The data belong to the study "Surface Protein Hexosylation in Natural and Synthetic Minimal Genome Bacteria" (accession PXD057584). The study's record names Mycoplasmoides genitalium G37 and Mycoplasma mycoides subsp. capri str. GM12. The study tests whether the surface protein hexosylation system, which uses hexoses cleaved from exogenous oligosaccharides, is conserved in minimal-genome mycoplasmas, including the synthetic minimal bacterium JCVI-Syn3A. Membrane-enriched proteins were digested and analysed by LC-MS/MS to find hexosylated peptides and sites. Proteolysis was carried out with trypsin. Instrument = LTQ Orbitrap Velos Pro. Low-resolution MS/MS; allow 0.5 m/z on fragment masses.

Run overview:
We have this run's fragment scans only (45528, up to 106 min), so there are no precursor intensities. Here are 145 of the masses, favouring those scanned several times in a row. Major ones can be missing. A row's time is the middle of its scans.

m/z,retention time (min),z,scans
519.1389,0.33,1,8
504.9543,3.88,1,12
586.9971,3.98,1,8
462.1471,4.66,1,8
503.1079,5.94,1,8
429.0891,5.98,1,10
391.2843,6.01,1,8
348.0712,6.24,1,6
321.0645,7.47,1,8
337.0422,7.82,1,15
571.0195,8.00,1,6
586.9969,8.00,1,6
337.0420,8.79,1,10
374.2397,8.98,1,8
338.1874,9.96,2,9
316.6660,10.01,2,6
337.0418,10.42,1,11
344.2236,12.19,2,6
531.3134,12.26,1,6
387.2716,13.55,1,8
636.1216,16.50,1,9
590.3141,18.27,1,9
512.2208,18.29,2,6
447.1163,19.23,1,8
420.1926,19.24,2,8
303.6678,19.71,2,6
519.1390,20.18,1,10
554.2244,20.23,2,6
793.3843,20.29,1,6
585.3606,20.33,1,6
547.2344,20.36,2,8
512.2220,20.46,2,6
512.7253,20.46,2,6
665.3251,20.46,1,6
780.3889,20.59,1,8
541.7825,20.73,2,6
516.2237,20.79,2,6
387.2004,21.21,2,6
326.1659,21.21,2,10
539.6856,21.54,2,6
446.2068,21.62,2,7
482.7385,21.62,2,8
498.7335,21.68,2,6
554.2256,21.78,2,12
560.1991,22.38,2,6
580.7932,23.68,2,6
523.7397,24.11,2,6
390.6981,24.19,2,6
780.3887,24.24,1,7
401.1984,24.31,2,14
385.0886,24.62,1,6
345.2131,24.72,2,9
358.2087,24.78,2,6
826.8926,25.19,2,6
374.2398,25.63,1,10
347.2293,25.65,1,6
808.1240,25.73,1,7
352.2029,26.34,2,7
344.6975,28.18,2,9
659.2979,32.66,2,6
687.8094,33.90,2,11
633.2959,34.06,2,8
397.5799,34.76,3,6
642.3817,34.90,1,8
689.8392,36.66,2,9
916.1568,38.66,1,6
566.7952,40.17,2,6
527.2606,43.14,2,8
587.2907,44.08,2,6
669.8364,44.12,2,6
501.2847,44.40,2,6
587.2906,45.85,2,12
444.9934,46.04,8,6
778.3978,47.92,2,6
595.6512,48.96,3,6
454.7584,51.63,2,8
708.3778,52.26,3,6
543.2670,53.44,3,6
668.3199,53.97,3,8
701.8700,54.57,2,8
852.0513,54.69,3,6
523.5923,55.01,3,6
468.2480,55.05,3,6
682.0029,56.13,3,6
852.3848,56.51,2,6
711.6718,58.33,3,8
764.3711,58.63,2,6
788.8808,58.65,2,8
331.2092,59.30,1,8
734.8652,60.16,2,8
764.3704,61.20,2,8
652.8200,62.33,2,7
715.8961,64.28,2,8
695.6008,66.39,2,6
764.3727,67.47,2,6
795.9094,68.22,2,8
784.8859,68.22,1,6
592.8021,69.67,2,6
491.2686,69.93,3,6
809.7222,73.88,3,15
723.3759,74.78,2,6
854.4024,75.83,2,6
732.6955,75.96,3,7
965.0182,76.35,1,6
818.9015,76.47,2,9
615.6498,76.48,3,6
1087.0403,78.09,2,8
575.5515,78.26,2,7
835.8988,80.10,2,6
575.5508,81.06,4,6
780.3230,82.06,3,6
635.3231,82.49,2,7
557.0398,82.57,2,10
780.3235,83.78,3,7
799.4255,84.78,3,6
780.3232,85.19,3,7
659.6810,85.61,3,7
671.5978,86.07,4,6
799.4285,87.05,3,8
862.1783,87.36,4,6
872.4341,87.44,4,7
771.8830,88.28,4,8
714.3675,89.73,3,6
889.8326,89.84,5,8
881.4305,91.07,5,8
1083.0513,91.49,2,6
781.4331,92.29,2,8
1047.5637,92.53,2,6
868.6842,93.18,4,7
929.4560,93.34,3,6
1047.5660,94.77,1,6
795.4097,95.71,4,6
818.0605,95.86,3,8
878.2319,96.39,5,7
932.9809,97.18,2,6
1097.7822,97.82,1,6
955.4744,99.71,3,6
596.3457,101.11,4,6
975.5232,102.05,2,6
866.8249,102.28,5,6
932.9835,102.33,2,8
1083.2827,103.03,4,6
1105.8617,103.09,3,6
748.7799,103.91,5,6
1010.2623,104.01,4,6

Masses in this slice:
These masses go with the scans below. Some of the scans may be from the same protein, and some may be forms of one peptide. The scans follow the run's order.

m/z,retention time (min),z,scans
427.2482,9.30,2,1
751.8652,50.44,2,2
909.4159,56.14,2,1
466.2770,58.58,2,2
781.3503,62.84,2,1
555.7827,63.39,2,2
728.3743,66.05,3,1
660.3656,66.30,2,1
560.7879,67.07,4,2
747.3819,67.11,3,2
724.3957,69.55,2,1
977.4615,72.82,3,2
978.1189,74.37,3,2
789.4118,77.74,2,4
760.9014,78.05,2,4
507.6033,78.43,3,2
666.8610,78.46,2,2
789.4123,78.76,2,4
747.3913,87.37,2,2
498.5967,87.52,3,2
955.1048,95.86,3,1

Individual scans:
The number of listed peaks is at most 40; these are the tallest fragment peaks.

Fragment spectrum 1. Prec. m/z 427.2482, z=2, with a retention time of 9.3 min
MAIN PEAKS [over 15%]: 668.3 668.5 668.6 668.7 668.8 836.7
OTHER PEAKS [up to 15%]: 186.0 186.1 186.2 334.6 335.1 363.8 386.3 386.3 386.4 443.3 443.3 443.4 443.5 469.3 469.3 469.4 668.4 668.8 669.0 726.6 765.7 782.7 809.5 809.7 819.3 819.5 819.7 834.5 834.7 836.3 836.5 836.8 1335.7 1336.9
Hits:
1. ANPKPQAK: 0.90
From: Small ribosomal subunit protein uS11 (rpsK, Q6MSP8, Mycoplasma mycoides)
What each peak is:
mz,ion
668.5,y6
443.4,y4
765.7,y7-17
186.1,b2
782.7,y7
335.1,y6(2+)

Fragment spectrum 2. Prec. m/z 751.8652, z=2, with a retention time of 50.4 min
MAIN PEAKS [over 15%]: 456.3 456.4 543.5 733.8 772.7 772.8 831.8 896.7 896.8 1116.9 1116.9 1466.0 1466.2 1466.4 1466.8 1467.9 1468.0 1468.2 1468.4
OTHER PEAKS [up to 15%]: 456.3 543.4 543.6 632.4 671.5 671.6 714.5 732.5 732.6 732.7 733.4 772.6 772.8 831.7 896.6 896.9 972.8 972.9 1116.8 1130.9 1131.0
Hits:
1. TSVVGYYTGANSQR: 0.75
2. something else: 0.25
From: Lipoprotein (TS59_1051, A0AAE2JTU3, Mycoplasma mycoides), if the peptide is right
What each peak is:
mz,ion
733.8,y7
896.7,y8
1116.9,y10
632.4,y6

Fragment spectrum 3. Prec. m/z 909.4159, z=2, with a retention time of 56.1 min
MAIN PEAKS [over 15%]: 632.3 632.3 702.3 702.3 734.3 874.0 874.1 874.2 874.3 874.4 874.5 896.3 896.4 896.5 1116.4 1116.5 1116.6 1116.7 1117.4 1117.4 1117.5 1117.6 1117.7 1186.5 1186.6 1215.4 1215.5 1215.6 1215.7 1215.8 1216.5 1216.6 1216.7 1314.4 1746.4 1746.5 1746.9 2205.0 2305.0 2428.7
Hits:
1. AEN[+0.9840]TSVVGYYTGANSQR: 0.70
2. something else: 0.30
From: Lipoprotein (TS59_1051, A0AAE2JTU3, Mycoplasma mycoides), if the peptide is right
What each peak is:
mz,ion
874.1,y16(2+)
1116.5,y10
1746.9,y16
1215.6,y11
896.4,y8
702.3,b7
1314.4,b13 or y12
1186.5,b11
632.3,y6

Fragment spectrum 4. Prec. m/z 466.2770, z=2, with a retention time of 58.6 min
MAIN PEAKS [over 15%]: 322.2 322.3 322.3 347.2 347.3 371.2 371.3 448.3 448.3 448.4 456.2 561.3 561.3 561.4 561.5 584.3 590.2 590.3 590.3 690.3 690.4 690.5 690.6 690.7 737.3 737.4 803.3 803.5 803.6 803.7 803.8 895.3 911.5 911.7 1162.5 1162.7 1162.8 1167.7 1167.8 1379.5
Hits:
1. AGLEITSIK: 0.99
From: Small ribosomal subunit protein uS11 (rpsK, Q6MSP8, Mycoplasma mycoides)
What each peak is:
mz,ion
803.5,y7
690.4,y6
561.4,y5
448.3,y4
371.3,b4
347.3,y3

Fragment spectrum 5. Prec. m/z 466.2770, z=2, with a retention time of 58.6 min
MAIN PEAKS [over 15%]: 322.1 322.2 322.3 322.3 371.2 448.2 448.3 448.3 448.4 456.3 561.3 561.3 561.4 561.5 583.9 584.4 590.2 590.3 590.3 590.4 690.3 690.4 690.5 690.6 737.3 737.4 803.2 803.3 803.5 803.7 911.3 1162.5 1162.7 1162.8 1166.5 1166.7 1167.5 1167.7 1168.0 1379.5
Same precursor as scan 4 and at about the same time. The peaks in common include scan 4's b4, y4, y5, y6 and y7.
Hits:
1. AGLEITSIK: 0.85
2. something else: 0.15
From: Small ribosomal subunit protein uS11 (rpsK, Q6MSP8, Mycoplasma mycoides)
What each peak is:
mz,ion
803.5,y7
690.4,y6
561.3,y5
448.3,y4
456.3,a5
371.2,b4

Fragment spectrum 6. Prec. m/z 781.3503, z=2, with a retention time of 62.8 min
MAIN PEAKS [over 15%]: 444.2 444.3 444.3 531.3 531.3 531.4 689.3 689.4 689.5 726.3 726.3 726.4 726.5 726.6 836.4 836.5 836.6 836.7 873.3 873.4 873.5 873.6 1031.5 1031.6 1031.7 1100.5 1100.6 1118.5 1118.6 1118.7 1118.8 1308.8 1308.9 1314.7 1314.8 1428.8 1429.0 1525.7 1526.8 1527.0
Hits:
1. DHNPYVFGTSPVND: 0.90
From: Lipoprotein (TS59_1051, A0AAE2JTU3, Mycoplasma mycoides)
What each peak is:
mz,ion
726.4,b6
836.5,y8
873.5,b7
1118.7,b10
1031.6,b9
444.3,y4
689.4,y7
1428.8,b13
531.3,y5
1100.6,b10-18
1314.7,b12

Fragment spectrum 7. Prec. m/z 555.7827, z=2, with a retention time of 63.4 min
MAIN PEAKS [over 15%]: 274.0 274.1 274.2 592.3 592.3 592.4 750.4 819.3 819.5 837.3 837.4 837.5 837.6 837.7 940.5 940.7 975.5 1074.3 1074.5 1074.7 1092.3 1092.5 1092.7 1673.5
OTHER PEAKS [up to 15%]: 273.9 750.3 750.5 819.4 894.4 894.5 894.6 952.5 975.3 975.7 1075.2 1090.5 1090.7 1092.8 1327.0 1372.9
Hits:
1. SWSSAGAIGFK: 0.60
2. something else: 0.40
From: Small ribosomal subunit protein uS11 (rpsK, Q6MSP8, Mycoplasma mycoides), if the peptide is right
What each peak is:
mz,ion
837.5,y9
274.1,b2
819.5,y9-18
592.3,y6
750.4,y8

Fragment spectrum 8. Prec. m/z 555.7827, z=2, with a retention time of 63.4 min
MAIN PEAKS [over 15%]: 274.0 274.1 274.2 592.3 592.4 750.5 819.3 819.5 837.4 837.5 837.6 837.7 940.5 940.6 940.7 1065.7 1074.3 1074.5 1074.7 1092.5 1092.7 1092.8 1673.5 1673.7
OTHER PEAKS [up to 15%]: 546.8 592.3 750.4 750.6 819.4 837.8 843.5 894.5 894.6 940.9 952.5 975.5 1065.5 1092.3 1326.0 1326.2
Hits:
1. SWSSAGAIGFK: 0.70
2. something else: 0.30
From: Small ribosomal subunit protein uS11 (rpsK, Q6MSP8, Mycoplasma mycoides), if the peptide is right
What each peak is:
mz,ion
837.5,y9
274.1,b2
819.5,y9-18
592.3,y6
750.5,y8
546.8,parent-18(2+)

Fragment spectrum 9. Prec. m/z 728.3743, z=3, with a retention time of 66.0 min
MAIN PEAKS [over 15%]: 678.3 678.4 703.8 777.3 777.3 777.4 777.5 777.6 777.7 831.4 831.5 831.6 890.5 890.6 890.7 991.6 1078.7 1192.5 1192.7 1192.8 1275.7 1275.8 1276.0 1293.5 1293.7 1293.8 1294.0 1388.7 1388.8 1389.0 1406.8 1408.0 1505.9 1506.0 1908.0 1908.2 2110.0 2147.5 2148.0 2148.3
Hits:
1. GIAHIHSTFNNTIVTVSDEK: 0.90
From: Small ribosomal subunit protein uS11 (rpsK, Q6MSP8, Mycoplasma mycoides)
What each peak is:
mz,ion
777.4,y7
1293.7,b12
1406.8,b13
1408.0,b13 M+1
678.4,y6
1506.0,b14
1192.7,b11
890.6,y8
703.8,b13(2+) or y19-18(3+)
1078.7,b10
1908.0,b18
991.6,y9

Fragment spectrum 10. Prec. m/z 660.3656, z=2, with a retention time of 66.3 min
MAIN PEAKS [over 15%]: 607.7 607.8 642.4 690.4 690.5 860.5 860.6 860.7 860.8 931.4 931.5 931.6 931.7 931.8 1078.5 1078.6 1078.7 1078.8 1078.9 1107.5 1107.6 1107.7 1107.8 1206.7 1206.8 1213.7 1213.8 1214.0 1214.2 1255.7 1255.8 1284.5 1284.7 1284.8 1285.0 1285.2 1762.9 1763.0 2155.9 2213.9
Hits:
1. LQM[+15.9949]AGLEITSIK: 0.80
2. something else: 0.20
From: Small ribosomal subunit protein uS11 (rpsK, Q6MSP8, Mycoplasma mycoides), if the peptide is right
What each peak is:
mz,ion
1078.7,y10
931.6,y9
860.6,y8
1206.7,y11
690.5,y6

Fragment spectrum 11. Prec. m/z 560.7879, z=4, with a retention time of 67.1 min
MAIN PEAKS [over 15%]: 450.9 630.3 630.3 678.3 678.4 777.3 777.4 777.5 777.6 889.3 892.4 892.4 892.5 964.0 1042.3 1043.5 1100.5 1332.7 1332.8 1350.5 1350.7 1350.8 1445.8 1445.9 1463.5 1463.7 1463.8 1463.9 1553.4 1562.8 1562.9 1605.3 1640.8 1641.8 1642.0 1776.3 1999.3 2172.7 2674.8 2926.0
Hits:
1. [+57.0215]-GIAHIHSTFNNTIVTVSDEK: 0.20
2. GIAHIH[+57.0215]STFNNTIVTVSDEK: 0.10
3. GIAH[+57.0215]IHSTFNNTIVTVSDEK: 0.10
4. something else: 0.60
Same sequence; the site is what is uncertain.
From: Small ribosomal subunit protein uS11 (rpsK, Q6MSP8, Mycoplasma mycoides), if the peptide is right
What each peak is (top candidate):
mz,ion
1350.5,b12
777.4,y7
1463.9,b13
1445.8,b13-18
678.3,y6
1562.8,b14
1332.7,b12-18
450.9,b12(3+)

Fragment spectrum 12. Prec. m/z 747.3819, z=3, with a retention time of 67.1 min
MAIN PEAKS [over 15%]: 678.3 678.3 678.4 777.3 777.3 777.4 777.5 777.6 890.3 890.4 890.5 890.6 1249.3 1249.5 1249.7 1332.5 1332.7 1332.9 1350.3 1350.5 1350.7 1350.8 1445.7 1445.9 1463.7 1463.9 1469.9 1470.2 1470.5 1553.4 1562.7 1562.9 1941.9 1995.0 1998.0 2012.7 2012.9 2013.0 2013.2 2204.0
Hits:
1. [+57.0215]-GIAHIHSTFNNTIVTVSDEK: 0.15
2. GIAHIH[+57.0215]STFNNTIVTVSDEK: 0.10
3. GIAH[+57.0215]IHSTFNNTIVTVSDEK: 0.10
4. something else: 0.65
Same sequence; the site is what is uncertain.
From: Small ribosomal subunit protein uS11 (rpsK, Q6MSP8, Mycoplasma mycoides), if the peptide is right
What each peak is (top candidate):
mz,ion
777.4,y7
1350.5,b12
2013.0,y18
890.5,y8
1249.5,b11
1463.9,b13
678.3,y6
1562.9,b14
1941.9,y17
1995.0,y18-18

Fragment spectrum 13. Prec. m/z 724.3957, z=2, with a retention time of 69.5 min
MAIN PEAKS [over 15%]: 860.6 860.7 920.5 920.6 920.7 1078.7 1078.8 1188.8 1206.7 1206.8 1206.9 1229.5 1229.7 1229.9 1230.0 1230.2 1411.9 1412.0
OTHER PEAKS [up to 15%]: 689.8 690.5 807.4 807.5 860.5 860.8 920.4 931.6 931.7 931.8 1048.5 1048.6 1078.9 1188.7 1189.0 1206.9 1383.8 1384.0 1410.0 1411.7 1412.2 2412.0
Hits:
1. [+57.0215]-ALQM[+15.9949]AGLEITSIK: 0.30
2. something else: 0.70
From: Small ribosomal subunit protein uS11 (rpsK, Q6MSP8, Mycoplasma mycoides), if the peptide is right
What each peak is:
mz,ion
1206.9,y11
1078.8,y10
860.7,y8
931.7,y9
1188.7,b11
690.5,y6

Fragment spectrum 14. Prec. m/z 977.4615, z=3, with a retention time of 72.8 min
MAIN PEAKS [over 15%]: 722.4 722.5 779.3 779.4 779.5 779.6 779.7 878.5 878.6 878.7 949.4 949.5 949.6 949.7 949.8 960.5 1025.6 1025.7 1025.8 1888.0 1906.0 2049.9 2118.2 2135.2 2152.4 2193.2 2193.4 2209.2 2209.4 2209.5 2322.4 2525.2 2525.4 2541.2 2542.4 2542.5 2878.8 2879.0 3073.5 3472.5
Hits:
1. KDDSYINLSNNGNNNNQFVYNINQK: 0.90
From: Lipoprotein (TS59_1051, A0AAE2JTU3, Mycoplasma mycoides)
What each peak is:
mz,ion
779.4,y6
2209.4,y19
949.5,b8
1025.7,y8
1906.0,b17
2542.4,b22
878.6,y7
722.4,b6
2322.4,y20
2152.4,b19

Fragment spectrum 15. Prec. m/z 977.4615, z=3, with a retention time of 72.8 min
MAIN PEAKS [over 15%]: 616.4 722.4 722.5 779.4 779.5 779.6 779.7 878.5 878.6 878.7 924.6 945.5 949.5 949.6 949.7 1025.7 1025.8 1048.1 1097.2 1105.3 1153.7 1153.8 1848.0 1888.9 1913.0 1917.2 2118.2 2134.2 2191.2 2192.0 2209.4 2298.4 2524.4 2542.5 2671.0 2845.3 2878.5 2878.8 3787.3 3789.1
Same precursor as scan 14 and at about the same time. The peaks in common include scan 14's b6, b8, b22, y6, y7, y8 and y19.
Hits:
1. KDDSYINLSNNGNNNNQFVYNINQK: 0.90
From: Lipoprotein (TS59_1051, A0AAE2JTU3, Mycoplasma mycoides)
What each peak is:
mz,ion
779.5,y6
949.6,b8
2209.4,y19
2524.4,b22-18
1105.3,y19(2+)
1025.7,y8
2542.5,b22
878.7,y7
1888.9,b17-17
1153.7,y9
722.4,b6
2134.2,b19-18
1048.1,y18(2+)
616.4,y5

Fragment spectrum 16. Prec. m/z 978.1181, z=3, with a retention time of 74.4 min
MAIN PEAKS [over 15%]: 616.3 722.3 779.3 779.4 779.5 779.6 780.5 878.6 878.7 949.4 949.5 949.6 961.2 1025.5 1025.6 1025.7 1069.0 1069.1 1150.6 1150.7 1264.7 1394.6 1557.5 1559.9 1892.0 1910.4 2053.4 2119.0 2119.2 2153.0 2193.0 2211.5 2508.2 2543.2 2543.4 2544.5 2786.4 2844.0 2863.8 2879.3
Hits:
1. KDDSYINLSNN[+0.9840]GNNN[+0.9840]NQFVYNINQK: 0.05
2. KDDSYINLSNN[+0.9840]GNN[+0.9840]NNQFVYNINQK: 0.05
3. KDDSYINLSNN[+0.9840]GNNNN[+0.9840]QFVYNINQK: 0.05
4. KDDSYINLSNN[+0.9840]GNNNNQ[+0.9840]FVYNINQK: 0.05
5. something else: 0.80
Same sequence; the site is what is uncertain.
From: Lipoprotein (TS59_1051, A0AAE2JTU3, Mycoplasma mycoides), if the peptide is right
What each peak is (top candidate):
mz,ion
779.4,y6
949.5,b8
1025.6,y8
1150.6,b10
878.6,y7
616.3,y5
2786.4,b24
722.3,b6

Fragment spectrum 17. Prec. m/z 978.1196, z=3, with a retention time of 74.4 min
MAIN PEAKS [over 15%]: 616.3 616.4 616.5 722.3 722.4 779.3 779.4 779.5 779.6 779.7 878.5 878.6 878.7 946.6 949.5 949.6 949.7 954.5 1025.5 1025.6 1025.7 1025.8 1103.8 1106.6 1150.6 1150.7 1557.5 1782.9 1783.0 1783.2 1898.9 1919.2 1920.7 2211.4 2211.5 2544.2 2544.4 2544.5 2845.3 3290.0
Hits:
1. KDDSYINLSNN[+0.9840]GNNN[+0.9840]NQFVYNINQK: 0.15
2. KDDSYINLSNN[+0.9840]GNN[+0.9840]NNQFVYNINQK: 0.10
3. KDDSYINLSNN[+0.9840]GNNNNQ[+0.9840]FVYNINQK: 0.10
4. KDDSYINLSNN[+0.9840]GN[+0.9840]NNNQFVYNINQK: 0.10
5. something else: 0.55
Same sequence; the site is what is uncertain.
From: Lipoprotein (TS59_1051, A0AAE2JTU3, Mycoplasma mycoides), if the peptide is right
What each peak is (top candidate):
mz,ion
949.6,b8
779.5,y6
2211.4,y19
2544.4,b22
878.6,y7
1025.6,y8
1150.7,b10
722.4,b6
1783.0,y15
616.4,y5
954.5,b17(2+)

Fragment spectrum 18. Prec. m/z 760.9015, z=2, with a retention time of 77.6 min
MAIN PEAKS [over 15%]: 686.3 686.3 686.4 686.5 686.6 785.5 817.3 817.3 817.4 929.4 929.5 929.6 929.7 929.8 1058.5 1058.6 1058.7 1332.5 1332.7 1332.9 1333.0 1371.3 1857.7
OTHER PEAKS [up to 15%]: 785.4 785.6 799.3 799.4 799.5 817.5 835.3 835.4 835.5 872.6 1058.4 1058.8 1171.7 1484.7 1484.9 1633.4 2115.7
Hits:
1. STPYAAQLISEAAAK: 0.50
2. STPYAALQISEAAAK: 0.10
3. something else: 0.40
Two adjacent residues could be the other way round.
From: Small ribosomal subunit protein uS11 (rpsK, Q6MSP8, Mycoplasma mycoides), if the peptide is right
What each peak is (top candidate):
mz,ion
1332.7,y13
785.5,y8-17

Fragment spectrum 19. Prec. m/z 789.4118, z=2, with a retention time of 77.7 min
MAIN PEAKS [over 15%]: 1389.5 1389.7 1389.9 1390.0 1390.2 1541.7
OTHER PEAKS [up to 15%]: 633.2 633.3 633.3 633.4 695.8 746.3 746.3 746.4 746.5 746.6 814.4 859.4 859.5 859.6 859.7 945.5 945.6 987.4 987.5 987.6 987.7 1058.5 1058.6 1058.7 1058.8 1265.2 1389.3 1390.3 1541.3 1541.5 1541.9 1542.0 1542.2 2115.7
Hits:
1. STPYAAQLISE[+57.0215]AAAK: 0.65
2. something else: 0.35
From: Small ribosomal subunit protein uS11 (rpsK, Q6MSP8, Mycoplasma mycoides), if the peptide is right
What each peak is:
mz,ion
1389.9,y13
633.3,y6
987.6,y9
746.4,y7
1058.7,y10
859.5,y8
695.8,y13(2+)
945.5,b9
814.4,b8-18

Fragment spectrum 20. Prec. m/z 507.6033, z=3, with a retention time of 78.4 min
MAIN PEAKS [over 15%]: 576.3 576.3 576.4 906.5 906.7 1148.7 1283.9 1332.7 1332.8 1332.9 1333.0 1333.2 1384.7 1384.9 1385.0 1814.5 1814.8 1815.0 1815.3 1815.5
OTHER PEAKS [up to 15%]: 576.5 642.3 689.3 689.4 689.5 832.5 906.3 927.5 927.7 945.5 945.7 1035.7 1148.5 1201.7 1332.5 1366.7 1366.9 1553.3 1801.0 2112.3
Hits:
1. STPYAAQLISEAAAK: 0.60
2. something else: 0.40
From: Small ribosomal subunit protein uS11 (rpsK, Q6MSP8, Mycoplasma mycoides), if the peptide is right
What each peak is:
mz,ion
1332.9,y13
576.3,y6
832.5,b8
927.5,b9-18
689.5,y7
945.5,b9

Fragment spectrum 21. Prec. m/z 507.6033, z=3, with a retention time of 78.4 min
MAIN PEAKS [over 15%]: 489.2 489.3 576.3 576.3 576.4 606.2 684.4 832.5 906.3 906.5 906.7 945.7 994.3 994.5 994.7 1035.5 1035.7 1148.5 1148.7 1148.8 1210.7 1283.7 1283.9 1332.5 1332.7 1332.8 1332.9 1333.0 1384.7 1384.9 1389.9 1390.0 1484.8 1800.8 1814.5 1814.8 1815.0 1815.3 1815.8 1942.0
Hits:
1. STPYAAQLISEAAAK: 0.90
From: Small ribosomal subunit protein uS11 (rpsK, Q6MSP8, Mycoplasma mycoides)
What each peak is:
mz,ion
1332.9,y13
576.3,y6
489.3,y5
945.7,b9
832.5,b8

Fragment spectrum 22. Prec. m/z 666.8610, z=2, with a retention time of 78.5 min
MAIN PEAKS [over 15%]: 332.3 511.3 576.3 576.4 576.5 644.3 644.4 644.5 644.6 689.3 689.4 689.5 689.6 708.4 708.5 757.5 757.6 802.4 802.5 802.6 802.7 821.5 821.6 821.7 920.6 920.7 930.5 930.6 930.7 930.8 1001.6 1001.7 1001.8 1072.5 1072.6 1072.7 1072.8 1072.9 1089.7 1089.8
Compared with scan 21, this peptide measures about 188.08 Da lighter. Shared peaks include that scan's y6. Shifted by that mass: that scan's b8 to 644.5 (b6 here), b9 to 757.5 (b7 here).
Hits:
1. PYAAQLISEAAAK: 0.90
From: Small ribosomal subunit protein uS11 (rpsK, Q6MSP8, Mycoplasma mycoides)
What each peak is:
mz,ion
1072.8,y11
689.5,y7
802.6,y8
930.7,y9
1001.7,y10
576.4,y6
644.5,b6
757.5,b7
332.3,b3

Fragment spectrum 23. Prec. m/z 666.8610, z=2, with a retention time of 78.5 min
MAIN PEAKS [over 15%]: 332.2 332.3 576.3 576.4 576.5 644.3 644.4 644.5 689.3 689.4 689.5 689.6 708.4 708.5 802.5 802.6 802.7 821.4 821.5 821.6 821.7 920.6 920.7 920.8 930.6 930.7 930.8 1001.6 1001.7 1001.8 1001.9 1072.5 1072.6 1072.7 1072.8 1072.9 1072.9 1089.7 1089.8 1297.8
The same precursor as scan 22 and at about the same time. Recurring here: scan 22's b3, b6, y6, y7, y8, y9, y10 and y11.
Hits:
1. PYAAQLISEAAAK: 0.90
From: Small ribosomal subunit protein uS11 (rpsK, Q6MSP8, Mycoplasma mycoides)
What each peak is:
mz,ion
1072.7,y11
689.4,y7
802.6,y8
576.4,y6
1001.7,y10
930.7,y9
644.4,b6
332.2,b3

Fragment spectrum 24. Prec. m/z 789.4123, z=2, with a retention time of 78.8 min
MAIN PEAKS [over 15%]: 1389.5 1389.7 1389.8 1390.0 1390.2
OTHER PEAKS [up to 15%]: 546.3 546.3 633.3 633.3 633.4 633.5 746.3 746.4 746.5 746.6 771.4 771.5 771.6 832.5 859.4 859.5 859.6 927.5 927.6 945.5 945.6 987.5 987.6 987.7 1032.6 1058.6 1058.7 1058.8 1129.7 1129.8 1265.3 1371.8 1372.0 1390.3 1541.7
Relative to scan 21, this peptide measures about 57.02 Da heavier. Shared peaks include that scan's b8 and b9. Moved by the same mass: scan 21's y5 to 546.3, y6 to 633.3, y13 to 1389.8.
Hits:
1. STPYAAQLISE[+57.0215]AAAK: 0.65
2. something else: 0.35
From: Small ribosomal subunit protein uS11 (rpsK, Q6MSP8, Mycoplasma mycoides), if the peptide is right
What each peak is:
mz,ion
1389.8,y13
633.3,y6
746.5,y7
1058.7,y10
859.5,y8
1129.7,y11
987.6,y9
546.3,y5
945.6,b9
927.6,b9-18
832.5,b8
1032.6,b10
1371.8,y13-18

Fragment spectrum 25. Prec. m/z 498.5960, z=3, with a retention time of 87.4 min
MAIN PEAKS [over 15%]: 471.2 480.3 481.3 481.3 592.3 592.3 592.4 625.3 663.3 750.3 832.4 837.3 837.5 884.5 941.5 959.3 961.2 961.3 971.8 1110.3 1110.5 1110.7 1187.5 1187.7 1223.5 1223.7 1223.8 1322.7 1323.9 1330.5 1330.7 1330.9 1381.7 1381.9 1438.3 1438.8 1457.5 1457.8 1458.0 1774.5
Hits:
1. GNVLSWSSAGAIGFK: 0.99
From: Small ribosomal subunit protein uS11 (rpsK, Q6MSP8, Mycoplasma mycoides)
What each peak is:
mz,ion
1223.7,y12
1110.5,y11
592.3,y6
959.3,b10
1322.7,y13
1323.9,y13 M+1
663.3,y7
837.3,y9
480.3,b10(2+)
941.5,b10-18
471.2,b5
750.3,y8

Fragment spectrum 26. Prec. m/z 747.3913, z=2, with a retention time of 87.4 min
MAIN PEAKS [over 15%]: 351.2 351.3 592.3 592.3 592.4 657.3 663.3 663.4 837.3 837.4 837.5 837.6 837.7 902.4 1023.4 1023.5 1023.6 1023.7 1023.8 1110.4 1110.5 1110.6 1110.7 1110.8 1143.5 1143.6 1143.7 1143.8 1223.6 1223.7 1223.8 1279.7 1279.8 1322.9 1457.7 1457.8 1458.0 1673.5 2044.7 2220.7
Same neutral mass as scan 25, in a different charge state and at about the same time. The peaks in common include that scan's y6, y7, y9, y11, y12 and y13.
Hits:
1. GNVLSWSSAGAIGFK: 0.99
From: Small ribosomal subunit protein uS11 (rpsK, Q6MSP8, Mycoplasma mycoides)
What each peak is:
mz,ion
1110.6,y11
1023.5,y10
837.5,y9
1143.6,b12
592.3,y6
1223.8,y12
663.3,y7
351.2,y3
902.4,b9
1322.9,y13
657.3,b6

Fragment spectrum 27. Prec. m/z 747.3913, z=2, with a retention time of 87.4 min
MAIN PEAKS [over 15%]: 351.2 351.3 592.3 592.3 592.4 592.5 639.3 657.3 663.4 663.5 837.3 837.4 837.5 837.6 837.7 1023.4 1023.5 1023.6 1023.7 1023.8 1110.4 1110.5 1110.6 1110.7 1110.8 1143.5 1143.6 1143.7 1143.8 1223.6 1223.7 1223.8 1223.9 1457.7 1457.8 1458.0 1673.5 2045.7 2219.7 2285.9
The same precursor as scan 26 and at about the same time. The peaks in common include scan 26's b12, y3, y6, y7, y9, y10, y11 and y12.
Hits:
1. GNVLSWSSAGAIGFK: 0.99
From: Small ribosomal subunit protein uS11 (rpsK, Q6MSP8, Mycoplasma mycoides)
What each peak is:
mz,ion
1110.6,y11
837.5,y9
1023.6,y10
592.4,y6
1223.7,y12
1143.6,b12
663.4,y7
351.2,y3
639.3,b6-18
657.3,b6

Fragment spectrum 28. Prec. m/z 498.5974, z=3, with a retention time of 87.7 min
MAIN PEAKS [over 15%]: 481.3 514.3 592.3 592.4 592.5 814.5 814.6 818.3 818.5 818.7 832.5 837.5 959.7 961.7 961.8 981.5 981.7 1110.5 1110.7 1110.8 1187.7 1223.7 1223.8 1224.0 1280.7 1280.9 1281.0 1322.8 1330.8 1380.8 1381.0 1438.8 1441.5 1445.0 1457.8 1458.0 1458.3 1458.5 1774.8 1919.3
Same neutral mass as scan 26, in a different charge state and at about the same time. Shared peaks include scan 26's y6, y9, y11, y12 and y13.
Hits:
1. GNVLSWSSAGAIGFK: 0.90
From: Small ribosomal subunit protein uS11 (rpsK, Q6MSP8, Mycoplasma mycoides)
What each peak is:
mz,ion
1223.8,y12
1110.7,y11
959.7,b10
592.4,y6
814.5,b8-17
1322.8,y13
1330.8,b14-17
837.5,y9

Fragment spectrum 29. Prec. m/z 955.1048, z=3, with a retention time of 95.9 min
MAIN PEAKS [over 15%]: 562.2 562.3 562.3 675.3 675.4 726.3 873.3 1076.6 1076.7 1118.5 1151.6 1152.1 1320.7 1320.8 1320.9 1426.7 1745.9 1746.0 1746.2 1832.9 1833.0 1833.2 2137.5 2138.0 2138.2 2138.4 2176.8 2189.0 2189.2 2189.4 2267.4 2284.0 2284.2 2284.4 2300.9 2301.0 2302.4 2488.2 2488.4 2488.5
Compared with scan 6, the neutral mass is about 1301.61 Da heavier. Shared peaks include that scan's b6 and b10. Moved by the same mass: scan 6's y4 to 1746.0 (y16 here), y5 to 1833.0 (y17 here), y8 to 2138.2 (y20 here).
Hits:
1. DHNPYVFGTSPVNDPFGMNVIGENKD: 0.90
From: Lipoprotein (TS59_1051, A0AAE2JTU3, Mycoplasma mycoides)
What each peak is:
mz,ion
1746.0,y16
2189.2,b20
2488.4,b23
1833.0,y17
2138.2,y20
2302.4,b21
1320.9,y12
1151.6,b21(2+)
562.3,y5
873.3,b7 or y16(2+)
1118.5,b10
675.4,y6
1076.6,y10
726.3,b6

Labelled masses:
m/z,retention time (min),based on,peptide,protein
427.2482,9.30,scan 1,ANPKPQAK,rpsK
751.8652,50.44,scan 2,TSVVGYYTGANSQR (uncertain),"Lipoprotein (A0AAE2JTU3), if the peptide is right"
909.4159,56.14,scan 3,AEN[+0.9840]TSVVGYYTGANSQR (uncertain),"Lipoprotein (A0AAE2JTU3), if the peptide is right"
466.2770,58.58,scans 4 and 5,AGLEITSIK,rpsK
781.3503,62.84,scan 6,DHNPYVFGTSPVND,Lipoprotein (A0AAE2JTU3)
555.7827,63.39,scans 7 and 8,SWSSAGAIGFK (uncertain),"rpsK, if the peptide is right"
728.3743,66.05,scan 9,GIAHIHSTFNNTIVTVSDEK,rpsK
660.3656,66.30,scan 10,LQM[+15.9949]AGLEITSIK (uncertain),"rpsK, if the peptide is right"
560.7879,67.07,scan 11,[+57.0215]-GIAHIHSTFNNTIVTVSDEK (only a guess),"rpsK, if the peptide is right"
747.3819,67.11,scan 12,[+57.0215]-GIAHIHSTFNNTIVTVSDEK (only a guess),"rpsK, if the peptide is right"
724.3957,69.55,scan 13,[+57.0215]-ALQM[+15.9949]AGLEITSIK (only a guess),"rpsK, if the peptide is right"
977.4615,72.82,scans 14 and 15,KDDSYINLSNNGNNNNQFVYNINQK,Lipoprotein (A0AAE2JTU3)
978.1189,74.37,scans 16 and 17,KDDSYINLSNN[+0.9840]GNNN[+0.9840]NQFVYNINQK (only a guess),"Lipoprotein (A0AAE2JTU3), if the peptide is right"
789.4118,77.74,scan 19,STPYAAQLISE[+57.0215]AAAK (uncertain),"rpsK, if the peptide is right"
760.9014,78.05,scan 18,STPYAAQLISEAAAK (only a guess),"rpsK, if the peptide is right"
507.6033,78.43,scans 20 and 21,STPYAAQLISEAAAK,rpsK
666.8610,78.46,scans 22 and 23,PYAAQLISEAAAK,rpsK
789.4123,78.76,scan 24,STPYAAQLISE[+57.0215]AAAK (uncertain),"rpsK, if the peptide is right"
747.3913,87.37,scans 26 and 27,GNVLSWSSAGAIGFK,rpsK
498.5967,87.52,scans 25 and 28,GNVLSWSSAGAIGFK,rpsK
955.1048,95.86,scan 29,DHNPYVFGTSPVNDPFGMNVIGENKD,Lipoprotein (A0AAE2JTU3)

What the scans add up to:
- Scans 1, 4, 5, 9, 21, 22, 23, 25, 26, 27 and 28: 6 peptides of Small ribosomal subunit protein uS11 (rpsK, Q6MSP8, Mycoplasma mycoides). These scans cover residues 2-9, 19-53, 58-72 and 103-111 of its 129 residues. Scans 7, 8, 10, 11, 12, 13, 18, 19, 20 and 24 may belong here too.
- Scans 6, 14, 15 and 29: 3 peptides of Lipoprotein (TS59_1051, A0AAE2JTU3, Mycoplasma mycoides). These scans cover residues 252-277 and 297-321 of its 433 residues. Scans 2, 3, 16 and 17 may belong here too.